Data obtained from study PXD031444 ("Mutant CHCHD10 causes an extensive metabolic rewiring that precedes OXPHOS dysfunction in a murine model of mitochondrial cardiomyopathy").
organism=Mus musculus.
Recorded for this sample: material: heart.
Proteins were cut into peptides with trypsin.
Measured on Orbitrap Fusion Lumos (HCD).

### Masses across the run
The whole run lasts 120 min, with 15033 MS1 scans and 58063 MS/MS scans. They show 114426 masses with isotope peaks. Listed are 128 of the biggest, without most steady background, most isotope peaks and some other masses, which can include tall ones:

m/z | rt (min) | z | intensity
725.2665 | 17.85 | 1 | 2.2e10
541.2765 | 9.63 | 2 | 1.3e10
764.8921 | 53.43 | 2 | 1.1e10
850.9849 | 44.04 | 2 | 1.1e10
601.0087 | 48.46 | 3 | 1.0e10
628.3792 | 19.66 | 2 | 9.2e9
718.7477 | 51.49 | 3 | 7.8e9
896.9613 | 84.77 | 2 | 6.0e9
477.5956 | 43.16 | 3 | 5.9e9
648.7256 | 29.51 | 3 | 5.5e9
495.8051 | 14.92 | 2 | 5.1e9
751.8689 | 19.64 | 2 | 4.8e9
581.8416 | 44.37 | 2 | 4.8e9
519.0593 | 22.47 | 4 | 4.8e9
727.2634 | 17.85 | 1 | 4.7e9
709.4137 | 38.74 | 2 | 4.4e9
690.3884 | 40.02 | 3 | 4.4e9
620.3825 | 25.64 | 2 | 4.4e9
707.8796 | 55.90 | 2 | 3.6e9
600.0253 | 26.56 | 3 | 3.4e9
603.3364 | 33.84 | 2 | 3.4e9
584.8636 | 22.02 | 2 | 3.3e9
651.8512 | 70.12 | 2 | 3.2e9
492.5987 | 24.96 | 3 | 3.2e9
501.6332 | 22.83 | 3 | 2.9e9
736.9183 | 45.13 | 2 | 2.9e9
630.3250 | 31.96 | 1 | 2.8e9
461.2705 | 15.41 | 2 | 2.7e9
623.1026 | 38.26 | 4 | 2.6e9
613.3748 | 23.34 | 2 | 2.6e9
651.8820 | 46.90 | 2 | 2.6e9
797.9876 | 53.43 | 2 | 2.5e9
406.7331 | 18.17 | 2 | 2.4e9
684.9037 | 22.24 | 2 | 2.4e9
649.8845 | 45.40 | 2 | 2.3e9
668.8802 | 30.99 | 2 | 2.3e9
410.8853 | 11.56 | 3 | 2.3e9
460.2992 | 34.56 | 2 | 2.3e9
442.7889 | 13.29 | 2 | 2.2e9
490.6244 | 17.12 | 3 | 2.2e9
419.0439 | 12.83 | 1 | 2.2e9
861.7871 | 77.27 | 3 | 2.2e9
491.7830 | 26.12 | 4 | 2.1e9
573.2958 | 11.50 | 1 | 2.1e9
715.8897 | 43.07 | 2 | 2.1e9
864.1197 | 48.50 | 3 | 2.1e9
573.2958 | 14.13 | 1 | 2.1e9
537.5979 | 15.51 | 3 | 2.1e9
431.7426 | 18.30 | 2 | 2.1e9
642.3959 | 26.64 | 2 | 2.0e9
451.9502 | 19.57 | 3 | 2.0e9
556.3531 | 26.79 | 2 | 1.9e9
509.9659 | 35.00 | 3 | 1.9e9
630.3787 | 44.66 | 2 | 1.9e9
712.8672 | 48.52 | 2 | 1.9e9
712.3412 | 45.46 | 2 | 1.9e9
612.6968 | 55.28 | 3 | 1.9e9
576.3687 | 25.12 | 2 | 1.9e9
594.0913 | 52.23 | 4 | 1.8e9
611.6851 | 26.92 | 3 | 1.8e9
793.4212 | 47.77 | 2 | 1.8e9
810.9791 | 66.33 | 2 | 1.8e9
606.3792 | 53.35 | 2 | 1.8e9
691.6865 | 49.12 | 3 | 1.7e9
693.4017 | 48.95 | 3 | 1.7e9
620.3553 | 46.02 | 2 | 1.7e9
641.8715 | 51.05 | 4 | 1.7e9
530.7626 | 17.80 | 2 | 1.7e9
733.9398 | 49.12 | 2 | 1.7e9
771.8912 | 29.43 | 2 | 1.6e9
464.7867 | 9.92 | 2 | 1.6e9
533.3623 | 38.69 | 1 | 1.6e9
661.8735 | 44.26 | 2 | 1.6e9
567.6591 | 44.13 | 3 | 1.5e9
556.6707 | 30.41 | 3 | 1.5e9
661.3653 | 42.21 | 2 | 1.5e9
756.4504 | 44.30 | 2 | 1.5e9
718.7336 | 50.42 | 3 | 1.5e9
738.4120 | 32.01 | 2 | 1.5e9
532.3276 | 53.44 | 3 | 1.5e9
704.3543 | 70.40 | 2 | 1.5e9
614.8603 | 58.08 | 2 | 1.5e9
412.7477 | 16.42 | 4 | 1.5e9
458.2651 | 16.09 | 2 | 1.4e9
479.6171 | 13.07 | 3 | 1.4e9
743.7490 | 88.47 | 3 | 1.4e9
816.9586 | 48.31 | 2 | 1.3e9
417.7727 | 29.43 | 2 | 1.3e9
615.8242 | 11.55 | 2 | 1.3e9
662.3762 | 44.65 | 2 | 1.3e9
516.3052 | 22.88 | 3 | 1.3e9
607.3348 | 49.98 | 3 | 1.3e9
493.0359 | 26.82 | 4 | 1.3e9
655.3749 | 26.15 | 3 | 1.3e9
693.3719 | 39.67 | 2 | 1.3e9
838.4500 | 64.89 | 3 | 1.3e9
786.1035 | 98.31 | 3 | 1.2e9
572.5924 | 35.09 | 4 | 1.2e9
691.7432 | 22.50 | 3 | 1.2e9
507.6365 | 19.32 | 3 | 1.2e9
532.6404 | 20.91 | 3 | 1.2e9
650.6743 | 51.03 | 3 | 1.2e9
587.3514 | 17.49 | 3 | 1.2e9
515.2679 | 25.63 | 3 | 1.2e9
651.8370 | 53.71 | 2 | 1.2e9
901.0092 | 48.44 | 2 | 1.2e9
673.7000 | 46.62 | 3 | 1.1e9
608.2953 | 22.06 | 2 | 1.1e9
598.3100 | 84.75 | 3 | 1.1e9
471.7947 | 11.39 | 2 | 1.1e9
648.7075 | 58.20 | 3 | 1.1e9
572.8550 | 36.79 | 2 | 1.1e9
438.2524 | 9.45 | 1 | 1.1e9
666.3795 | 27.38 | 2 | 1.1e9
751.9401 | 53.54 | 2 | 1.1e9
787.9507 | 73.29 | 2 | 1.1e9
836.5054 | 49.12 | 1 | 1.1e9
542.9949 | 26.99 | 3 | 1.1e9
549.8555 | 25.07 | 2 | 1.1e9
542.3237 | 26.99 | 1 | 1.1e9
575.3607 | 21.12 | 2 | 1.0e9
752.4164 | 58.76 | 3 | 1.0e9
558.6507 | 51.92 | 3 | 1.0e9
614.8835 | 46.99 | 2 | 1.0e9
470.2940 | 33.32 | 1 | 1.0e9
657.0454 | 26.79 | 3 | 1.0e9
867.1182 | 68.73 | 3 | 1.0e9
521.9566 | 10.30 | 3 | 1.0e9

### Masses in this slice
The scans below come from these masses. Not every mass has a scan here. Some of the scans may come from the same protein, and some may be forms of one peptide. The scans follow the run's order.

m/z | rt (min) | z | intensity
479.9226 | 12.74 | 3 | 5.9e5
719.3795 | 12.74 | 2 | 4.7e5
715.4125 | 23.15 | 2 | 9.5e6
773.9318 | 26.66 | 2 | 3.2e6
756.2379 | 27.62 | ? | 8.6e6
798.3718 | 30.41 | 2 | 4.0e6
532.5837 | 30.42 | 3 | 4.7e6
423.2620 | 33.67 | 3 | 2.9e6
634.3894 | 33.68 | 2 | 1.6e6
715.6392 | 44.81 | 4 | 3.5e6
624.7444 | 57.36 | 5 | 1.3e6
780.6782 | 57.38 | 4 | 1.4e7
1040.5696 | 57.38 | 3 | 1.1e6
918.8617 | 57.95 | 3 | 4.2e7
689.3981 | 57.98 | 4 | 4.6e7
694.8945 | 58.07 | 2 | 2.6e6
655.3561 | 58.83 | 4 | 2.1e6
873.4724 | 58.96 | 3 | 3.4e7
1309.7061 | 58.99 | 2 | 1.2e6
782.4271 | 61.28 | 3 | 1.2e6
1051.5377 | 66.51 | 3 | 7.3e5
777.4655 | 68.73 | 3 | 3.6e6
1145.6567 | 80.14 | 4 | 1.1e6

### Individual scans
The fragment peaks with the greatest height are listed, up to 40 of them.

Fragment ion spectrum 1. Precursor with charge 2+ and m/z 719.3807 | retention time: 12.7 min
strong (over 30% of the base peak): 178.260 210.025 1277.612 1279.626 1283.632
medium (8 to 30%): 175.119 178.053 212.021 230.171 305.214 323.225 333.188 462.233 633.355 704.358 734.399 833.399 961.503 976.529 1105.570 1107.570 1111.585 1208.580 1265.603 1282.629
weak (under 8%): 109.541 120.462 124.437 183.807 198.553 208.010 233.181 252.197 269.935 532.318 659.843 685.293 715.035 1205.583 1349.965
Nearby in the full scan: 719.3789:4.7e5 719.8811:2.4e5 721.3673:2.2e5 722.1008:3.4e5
Matched peaks: y1 (175.119), intact tag (305.214), y3 (333.188), y4 (462.233), y8++ (633.355), y6 (704.358), b4 (734.399), y7 (833.399), b6 (976.529), b7 (1105.570)
Best hit: GDK(tmtpro)EIEESAR 99%

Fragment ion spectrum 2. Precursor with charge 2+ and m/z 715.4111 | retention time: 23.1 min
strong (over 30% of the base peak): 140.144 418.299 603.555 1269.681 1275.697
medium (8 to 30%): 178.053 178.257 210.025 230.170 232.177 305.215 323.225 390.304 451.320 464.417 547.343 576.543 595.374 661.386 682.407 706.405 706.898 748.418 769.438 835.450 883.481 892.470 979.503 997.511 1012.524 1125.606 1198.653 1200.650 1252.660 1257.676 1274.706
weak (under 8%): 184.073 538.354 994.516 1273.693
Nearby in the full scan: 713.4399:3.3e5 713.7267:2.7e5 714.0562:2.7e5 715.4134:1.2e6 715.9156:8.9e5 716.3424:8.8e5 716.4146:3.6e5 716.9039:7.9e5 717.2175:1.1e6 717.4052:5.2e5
Matched peaks: intact tag (305.215), a1 (390.304), b1 (418.299), y1 (451.320), y2 (538.354), b2 (547.343), y3 (595.374), b3 (661.386), y4 (682.407), prec-H2O++ (706.405), prec-NH3++ (706.898), b4 (748.418), y5 (769.438), b5 (835.450), y6 (883.481), b6 (892.470), b7 (979.503), y7-H2O (994.516), y7 (1012.524)
Best hit: (tmtpro)-LENSSGSK(tmtpro) 99%

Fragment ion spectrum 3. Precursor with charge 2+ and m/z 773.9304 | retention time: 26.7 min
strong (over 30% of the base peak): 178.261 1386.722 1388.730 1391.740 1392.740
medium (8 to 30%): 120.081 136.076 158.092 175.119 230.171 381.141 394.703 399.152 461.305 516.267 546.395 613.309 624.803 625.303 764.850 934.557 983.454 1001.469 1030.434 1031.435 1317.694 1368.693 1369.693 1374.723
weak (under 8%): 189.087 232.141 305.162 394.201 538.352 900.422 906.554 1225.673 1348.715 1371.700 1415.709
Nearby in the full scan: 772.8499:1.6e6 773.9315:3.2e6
Matched peaks: immonium F (120.081), immonium Y (136.076), y1-NH3 (158.092), y1 (175.119), y2-NH3 (305.162), b2 (546.395), y4 (613.309), y7 (900.422), a6 (906.554), b6 (934.557), y8-H2O (983.454), y8 (1001.469), b8 (1225.673)
Best hit: LK(tmtpro)TGTEYQFR 99%

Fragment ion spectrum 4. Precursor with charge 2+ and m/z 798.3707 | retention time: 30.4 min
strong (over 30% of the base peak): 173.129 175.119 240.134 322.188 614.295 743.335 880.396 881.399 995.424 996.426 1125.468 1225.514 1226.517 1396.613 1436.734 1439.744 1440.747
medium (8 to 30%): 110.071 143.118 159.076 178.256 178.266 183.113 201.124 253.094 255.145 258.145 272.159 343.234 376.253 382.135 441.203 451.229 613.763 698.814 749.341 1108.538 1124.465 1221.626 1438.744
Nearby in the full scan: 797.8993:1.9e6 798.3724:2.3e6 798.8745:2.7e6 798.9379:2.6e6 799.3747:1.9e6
Matched peaks: immonium H (110.071), internal TG (159.076), a2 (173.129), y1 (175.119), b2-H2O (183.113), b2 (201.124), b3-H2O (240.134), internal DH (253.094), b3 (258.145), internal TGL (272.159), y2 (322.188), internal EDH (382.135), y3 (451.229), y4 (614.295), y5 (743.335), y6 (880.396), y6 isotope (881.399), y7 (995.424), y7 isotope (996.426), y8 (1124.465), y9 (1225.514)
Best hit: VTGLTEDHEYEFR 99%

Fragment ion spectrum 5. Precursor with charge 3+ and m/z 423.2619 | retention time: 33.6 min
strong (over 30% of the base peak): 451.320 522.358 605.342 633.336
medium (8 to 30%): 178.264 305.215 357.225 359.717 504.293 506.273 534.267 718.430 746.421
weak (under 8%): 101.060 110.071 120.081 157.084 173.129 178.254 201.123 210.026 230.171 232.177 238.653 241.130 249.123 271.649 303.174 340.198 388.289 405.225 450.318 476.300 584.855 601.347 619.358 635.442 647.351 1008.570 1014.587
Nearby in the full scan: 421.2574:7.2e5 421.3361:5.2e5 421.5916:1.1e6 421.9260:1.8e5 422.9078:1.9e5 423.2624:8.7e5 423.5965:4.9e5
Matched peaks: immonium F (120.081), a2 (173.129), b2 (201.123), intact tag (305.215), b3-NH3 (340.198), b3 (357.225), internal TRF (405.225), y1 (451.320), a4 (476.300), b4 (504.293), y2 (522.358), internal TRFE (534.267), y7++ (584.855), a5 (605.342), b5 (633.336), y3 (635.442), a6 (718.430), b6 (746.421)
Best hit: VTRFEIAK(tmtpro) 99%

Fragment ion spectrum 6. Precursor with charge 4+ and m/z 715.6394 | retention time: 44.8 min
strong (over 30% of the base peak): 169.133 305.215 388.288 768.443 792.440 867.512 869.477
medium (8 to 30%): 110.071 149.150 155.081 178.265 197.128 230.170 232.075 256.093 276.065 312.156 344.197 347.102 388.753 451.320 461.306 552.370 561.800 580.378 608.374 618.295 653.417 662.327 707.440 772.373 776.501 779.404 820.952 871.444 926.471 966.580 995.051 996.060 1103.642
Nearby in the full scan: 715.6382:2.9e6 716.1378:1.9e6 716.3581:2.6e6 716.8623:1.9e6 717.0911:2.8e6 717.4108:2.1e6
Matched peaks: immonium H (110.071), internal PG (155.081), internal PV-CO (169.133), internal PV (197.128), b2 (232.075), internal C(cam)D (276.065), intact tag (305.215), internal DPV (312.156), internal PVF (344.197), b3 (347.102), y1 (451.320), y2 (552.370), b7++ (561.800), internal FK(tmtpro) (580.378), internal PPTNAH (618.295), y3 (653.417), y4 (768.443), internal PVFK(tmtpro) (776.501), y12++ (792.440), y13++ (820.952), y5 (867.512), y14++ (869.477), y6 (966.580), y7 (1103.642)
Best hit: AC(cam)DPVFK(tmtpro)PGPPTNAHVVDTTK(tmtpro) 99%

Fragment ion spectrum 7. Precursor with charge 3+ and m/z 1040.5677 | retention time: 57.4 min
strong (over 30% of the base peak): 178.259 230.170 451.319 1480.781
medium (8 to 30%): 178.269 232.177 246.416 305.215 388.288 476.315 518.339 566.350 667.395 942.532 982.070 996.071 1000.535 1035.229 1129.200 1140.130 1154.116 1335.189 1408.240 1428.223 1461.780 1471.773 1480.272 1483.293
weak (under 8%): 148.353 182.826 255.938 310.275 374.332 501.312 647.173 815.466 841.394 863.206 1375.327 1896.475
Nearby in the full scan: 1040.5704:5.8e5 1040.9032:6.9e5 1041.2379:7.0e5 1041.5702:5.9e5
Matched peaks: intact tag (305.215), y1 (451.319), b2-NH3 (501.312), b2 (518.339), y2 (566.350), y3 (667.395), b6 (942.532), b12++ (996.071), y6 (1000.535), y14++ (1154.116), b18++ (1335.189)
Best hit: (tmtpro)-GRPTPEITWSK(tmtpro)EEGEFTDK(tmtpro) 90%

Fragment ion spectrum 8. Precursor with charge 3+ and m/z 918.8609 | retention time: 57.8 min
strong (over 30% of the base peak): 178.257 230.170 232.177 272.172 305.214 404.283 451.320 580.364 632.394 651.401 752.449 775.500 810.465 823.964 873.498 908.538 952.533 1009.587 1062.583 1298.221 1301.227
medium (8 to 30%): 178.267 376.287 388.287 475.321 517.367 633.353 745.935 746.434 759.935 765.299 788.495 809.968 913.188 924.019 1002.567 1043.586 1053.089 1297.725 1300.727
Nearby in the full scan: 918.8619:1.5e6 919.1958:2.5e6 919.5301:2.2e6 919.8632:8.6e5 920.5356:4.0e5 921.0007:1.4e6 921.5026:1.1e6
Matched peaks: intact tag (305.214), a1 (376.287), b1 (404.283), y1 (451.320), b2 (517.367), y2 (580.364), b3 (632.394), y3 (651.401), y4 (752.449), b12++ (759.935), b4 (788.495), b13++ (823.964), b14++ (873.498), y6 (908.538), prec-NH3+++ (913.188), b15++ (924.019), b16++ (952.533), y7 (1009.587), b18-H2O++ (1043.586), y18-H2O++ (1053.089)
Best hit: (tmtpro)-VLDRPGPPEGPVQVTGVTAEK(tmtpro) 99%

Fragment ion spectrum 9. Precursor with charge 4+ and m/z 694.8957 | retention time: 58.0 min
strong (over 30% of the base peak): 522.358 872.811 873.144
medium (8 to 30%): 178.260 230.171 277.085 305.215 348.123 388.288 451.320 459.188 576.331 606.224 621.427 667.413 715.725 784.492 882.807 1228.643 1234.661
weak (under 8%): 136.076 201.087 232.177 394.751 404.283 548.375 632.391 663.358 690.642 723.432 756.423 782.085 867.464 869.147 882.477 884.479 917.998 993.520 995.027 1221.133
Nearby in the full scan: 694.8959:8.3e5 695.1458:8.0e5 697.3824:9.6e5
Matched peaks: intact tag (305.215), b4++ (394.751), b1 (404.283), y1 (451.320), b3 (632.391), prec-NH3++++ (690.642), y18+++ (715.725), b14++ (884.479), y15++ (917.998), y17++ (995.027)
Best hit: (tmtpro)-VLDRPGPPEGPVQVTGVTAEK(tmtpro) + a sodium ion in place of a proton (+21.982 Da) (site open) 40%; alternatively something unlisted 60%

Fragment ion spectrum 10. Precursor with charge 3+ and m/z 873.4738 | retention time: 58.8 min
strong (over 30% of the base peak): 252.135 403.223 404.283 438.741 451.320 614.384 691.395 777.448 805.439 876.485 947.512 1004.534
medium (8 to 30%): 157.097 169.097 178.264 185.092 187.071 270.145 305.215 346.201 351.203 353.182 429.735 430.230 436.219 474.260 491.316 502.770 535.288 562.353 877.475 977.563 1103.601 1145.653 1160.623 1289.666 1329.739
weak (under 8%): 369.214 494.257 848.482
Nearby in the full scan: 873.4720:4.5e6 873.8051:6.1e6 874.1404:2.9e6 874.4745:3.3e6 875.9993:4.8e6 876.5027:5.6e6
Matched peaks: internal GV (157.097), internal PA (169.097), internal PS (185.092), internal GE (187.071), internal PAT-H2O (252.135), internal PAT (270.145), intact tag (305.215), internal PSPA (353.182), internal PATV (369.214), b1 (404.283), y1 (451.320), b2 (491.316), b3 (562.353), y2 (614.384), b4 (691.395), y3 (777.448), b5 (805.439), b7 (947.512), y5 (977.563), b8 (1004.534), b9 (1103.601), y7 (1145.653), b10 (1160.623), b11 (1289.666), y9 (1329.739)
Best hit: (tmtpro)-VSAENAAGVGEPSPATVYYK(tmtpro) 99%

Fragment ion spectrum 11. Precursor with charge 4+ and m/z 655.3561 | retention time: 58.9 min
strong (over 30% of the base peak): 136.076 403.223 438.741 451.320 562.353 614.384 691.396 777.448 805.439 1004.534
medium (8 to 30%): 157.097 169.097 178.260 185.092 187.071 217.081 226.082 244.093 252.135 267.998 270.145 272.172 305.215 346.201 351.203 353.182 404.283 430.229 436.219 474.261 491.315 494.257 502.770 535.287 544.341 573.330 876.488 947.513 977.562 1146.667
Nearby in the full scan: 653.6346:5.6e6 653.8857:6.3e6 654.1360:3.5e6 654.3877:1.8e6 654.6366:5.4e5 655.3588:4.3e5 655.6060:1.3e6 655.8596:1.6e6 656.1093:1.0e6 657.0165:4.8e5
The same neutral mass as scan 10, at another charge and at about the same time. Recurring here: scan 10's b4, b5, b7, b8, y1, y2, y3 and y5.
Matched peaks: immonium Y (136.076), internal GV (157.097), internal PA (169.097), internal PS (185.092), internal GE (187.071), internal EN-H2O (226.082), internal EN (244.093), internal PAT-H2O (252.135), internal PAT (270.145), intact tag (305.215), internal PSPA (353.182), b1 (404.283), y1 (451.320), b2 (491.315), b3-H2O (544.341), b3 (562.353), y7++ (573.330), y2 (614.384), b4 (691.396), y3 (777.448), b5 (805.439), b7 (947.513), y5 (977.562), b8 (1004.534)
Best hit: (tmtpro)-VSAENAAGVGEPSPATVYYK(tmtpro) 99%

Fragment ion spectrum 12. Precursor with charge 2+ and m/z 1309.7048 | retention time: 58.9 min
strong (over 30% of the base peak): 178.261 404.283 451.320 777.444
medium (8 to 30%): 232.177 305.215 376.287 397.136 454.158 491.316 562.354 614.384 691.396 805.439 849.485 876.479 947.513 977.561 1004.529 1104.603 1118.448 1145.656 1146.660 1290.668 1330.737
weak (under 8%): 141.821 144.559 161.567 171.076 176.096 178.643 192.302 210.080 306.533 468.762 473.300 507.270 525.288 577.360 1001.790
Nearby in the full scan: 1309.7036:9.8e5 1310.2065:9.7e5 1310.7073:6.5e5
The same neutral mass as scan 11, at another charge and at about the same time. The peaks in common include that scan's b4, b5, b7, b8, y1, y2, y3 and y5.
Matched peaks: intact tag (305.215), a1 (376.287), b1 (404.283), y1 (451.320), b2-H2O (473.300), b2 (491.316), b3 (562.354), y2 (614.384), b4 (691.396), y3 (777.444), b5 (805.439), b6 (876.479), b7 (947.513), y5 (977.561), b8 (1004.529), y7 (1145.656), y7 isotope (1146.660)
Best hit: (tmtpro)-VSAENAAGVGEPSPATVYYK(tmtpro) 99%

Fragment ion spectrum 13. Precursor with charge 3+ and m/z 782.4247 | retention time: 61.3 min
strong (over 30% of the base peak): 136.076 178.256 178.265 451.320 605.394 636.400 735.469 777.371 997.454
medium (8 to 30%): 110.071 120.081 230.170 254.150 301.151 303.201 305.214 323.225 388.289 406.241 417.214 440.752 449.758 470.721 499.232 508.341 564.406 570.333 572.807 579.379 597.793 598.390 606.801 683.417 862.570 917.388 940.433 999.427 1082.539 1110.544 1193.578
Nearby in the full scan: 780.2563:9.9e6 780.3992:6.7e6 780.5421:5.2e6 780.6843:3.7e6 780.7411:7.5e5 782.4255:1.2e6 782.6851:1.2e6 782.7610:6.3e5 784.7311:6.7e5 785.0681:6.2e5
Matched peaks: immonium Y (136.076), internal VSN (301.151), intact tag (305.214), y1 (451.320), y2 (579.379), y3 (636.400), y4 (735.469), b5 (777.371), b6 (940.433), b7 (997.454), a8 (1082.539), b8 (1110.544), b9-H2O (1193.578)
Best hit: (tmtpro)-DDGGQYGITVSNVVGQK(tmtpro) 99%

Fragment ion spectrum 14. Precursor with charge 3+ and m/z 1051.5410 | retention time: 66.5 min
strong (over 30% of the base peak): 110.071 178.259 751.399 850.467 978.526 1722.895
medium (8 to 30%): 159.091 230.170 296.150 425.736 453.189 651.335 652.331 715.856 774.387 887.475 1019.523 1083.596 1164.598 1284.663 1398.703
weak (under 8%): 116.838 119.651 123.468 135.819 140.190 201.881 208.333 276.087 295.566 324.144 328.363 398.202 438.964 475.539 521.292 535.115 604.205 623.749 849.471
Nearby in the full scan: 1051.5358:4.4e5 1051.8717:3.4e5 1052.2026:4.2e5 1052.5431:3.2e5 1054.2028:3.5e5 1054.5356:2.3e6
Matched peaks: immonium H (110.071), immonium W (159.091), internal WH-CO (296.150), internal WH (324.144), internal WHE (453.189), b2 (521.292), b8++ (651.335), b3 (652.331), b9++ (715.856), b4 (751.399), y6 (774.387), b5 (850.467), y7 (887.475), b6 (978.526), y9 (1083.596), b7 (1164.598), y12 (1284.663), y13 (1398.703), y16 (1722.895)
Best hit: (tmtpro)-ESMVVQWHEPINNGGSPVIGYHLER 99%

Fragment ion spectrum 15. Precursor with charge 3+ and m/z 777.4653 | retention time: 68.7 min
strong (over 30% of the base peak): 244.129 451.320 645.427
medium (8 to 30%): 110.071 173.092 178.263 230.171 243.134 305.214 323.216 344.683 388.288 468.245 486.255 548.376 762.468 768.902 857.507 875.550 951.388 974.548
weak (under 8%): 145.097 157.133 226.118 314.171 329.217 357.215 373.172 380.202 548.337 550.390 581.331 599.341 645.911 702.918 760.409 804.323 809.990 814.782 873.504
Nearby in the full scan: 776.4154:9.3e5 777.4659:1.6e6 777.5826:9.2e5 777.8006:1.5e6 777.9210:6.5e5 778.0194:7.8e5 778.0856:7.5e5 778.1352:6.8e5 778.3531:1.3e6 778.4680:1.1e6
Matched peaks: a2 (145.097), b2 (173.092), b3-H2O (226.118), internal IE (243.134), b3 (244.129), intact tag (305.214), internal AIE (314.171), y3++ (323.216), a4 (329.217), b4 (357.215), y1 (451.320), b5-H2O (468.245), b5 (486.255), internal DK(tmtpro) (548.337), y2 (548.376), b6-H2O (581.331), b6 (599.341), y3 (645.427), y7++ (702.918), internal TLDK(tmtpro) (762.468), y9++ (809.990), y5 (857.507)
Best hit: TAAIEIITLDK(tmtpro)PDPPK(tmtpro) 99%

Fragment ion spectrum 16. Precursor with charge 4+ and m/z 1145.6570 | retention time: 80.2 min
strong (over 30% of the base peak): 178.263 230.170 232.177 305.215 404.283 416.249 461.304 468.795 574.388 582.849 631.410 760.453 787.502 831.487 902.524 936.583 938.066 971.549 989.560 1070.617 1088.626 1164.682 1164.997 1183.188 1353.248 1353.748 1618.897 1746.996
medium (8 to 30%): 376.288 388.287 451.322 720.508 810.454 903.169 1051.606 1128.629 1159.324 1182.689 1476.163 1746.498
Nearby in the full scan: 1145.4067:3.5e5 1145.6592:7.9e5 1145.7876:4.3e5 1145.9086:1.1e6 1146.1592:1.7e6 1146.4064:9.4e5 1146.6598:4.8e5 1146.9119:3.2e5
Matched peaks: intact tag (305.215), a1 (376.288), b1 (404.283), y1 (451.322), b2 (461.304), y5++ (468.795), b3 (574.388), y7++ (582.849), b4 (631.410), y3 (720.508), b5 (760.453), internal PGTVK(tmtpro) (787.502), b6 (831.487), b7 (902.524), y5 (936.583), b14++ (938.066), b8-H2O (971.549), b8 (989.560), y6 (1051.606), b9-H2O (1070.617), b9 (1088.626), y7 (1164.682), y15++ (1182.689), y15++ isotope (1183.188), y18++ (1353.248), y18++ isotope (1353.748), y11 (1618.897), y23++ (1746.498), y23++ isotope (1746.996)
Best hit: (tmtpro)-VGLGEAASVPGTVK(tmtpro)PEDK(tmtpro)LEAPELDLDSELRK(tmtpro) 99%

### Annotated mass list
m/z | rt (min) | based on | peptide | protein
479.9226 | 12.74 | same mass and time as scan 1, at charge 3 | GDK(tmtpro)EIEESAR | Ttn
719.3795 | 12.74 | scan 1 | GDK(tmtpro)EIEESAR | Ttn
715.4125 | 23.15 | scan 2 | (tmtpro)-LENSSGSK(tmtpro) | Ttn
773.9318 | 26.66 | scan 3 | LK(tmtpro)TGTEYQFR | Ttn
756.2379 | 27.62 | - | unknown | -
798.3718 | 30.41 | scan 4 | VTGLTEDHEYEFR | Ttn
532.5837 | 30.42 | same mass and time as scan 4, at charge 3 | VTGLTEDHEYEFR | Ttn
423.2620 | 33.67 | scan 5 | VTRFEIAK(tmtpro) | Ttn
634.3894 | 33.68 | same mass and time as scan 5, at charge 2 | VTRFEIAK(tmtpro) | Ttn
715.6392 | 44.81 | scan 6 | AC(cam)DPVFK(tmtpro)PGPPTNAHVVDTTK(tmtpro) | Ttn
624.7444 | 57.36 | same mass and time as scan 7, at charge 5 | (tmtpro)-GRPTPEITWSK(tmtpro)EEGEFTDK(tmtpro) | Ttn
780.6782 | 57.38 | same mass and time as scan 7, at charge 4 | (tmtpro)-GRPTPEITWSK(tmtpro)EEGEFTDK(tmtpro) | Ttn
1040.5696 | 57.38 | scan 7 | (tmtpro)-GRPTPEITWSK(tmtpro)EEGEFTDK(tmtpro) | Ttn
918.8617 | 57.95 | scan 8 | (tmtpro)-VLDRPGPPEGPVQVTGVTAEK(tmtpro) | Ttn
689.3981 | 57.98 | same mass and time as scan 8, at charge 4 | (tmtpro)-VLDRPGPPEGPVQVTGVTAEK(tmtpro) | Ttn
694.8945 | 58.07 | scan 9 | (tmtpro)-VLDRPGPPEGPVQVTGVTAEK(tmtpro) with a sodium ion in place of a proton (+21.982 Da) (unlocalised) (only a guess) | Ttn, if the peptide is right
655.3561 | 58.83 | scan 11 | (tmtpro)-VSAENAAGVGEPSPATVYYK(tmtpro) | Ttn
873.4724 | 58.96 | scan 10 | (tmtpro)-VSAENAAGVGEPSPATVYYK(tmtpro) | Ttn
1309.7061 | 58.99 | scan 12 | (tmtpro)-VSAENAAGVGEPSPATVYYK(tmtpro) | Ttn
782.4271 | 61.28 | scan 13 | (tmtpro)-DDGGQYGITVSNVVGQK(tmtpro) | Ttn
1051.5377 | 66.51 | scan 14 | (tmtpro)-ESMVVQWHEPINNGGSPVIGYHLER | Ttn
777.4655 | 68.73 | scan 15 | TAAIEIITLDK(tmtpro)PDPPK(tmtpro) | Ttn
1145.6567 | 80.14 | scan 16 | (tmtpro)-VGLGEAASVPGTVK(tmtpro)PEDK(tmtpro)LEAPELDLDSELRK(tmtpro) | Ttn

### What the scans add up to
- Scans 1, 2, 3, 4, 5, 6, 7, 8, 10, 11, 12, 13, 14, 15 and 16: 13 peptides of Titin (Ttn, A2ASS6). These scans cover residues 25084-25116, 25176-25185, 25226-25250, 25451-25460, 25504-25524, 25669-25722, 25766-25773, 25790-25821, 25839-25857 and 25886-25893 of its 35213 residues. Scan 9 may belong here too.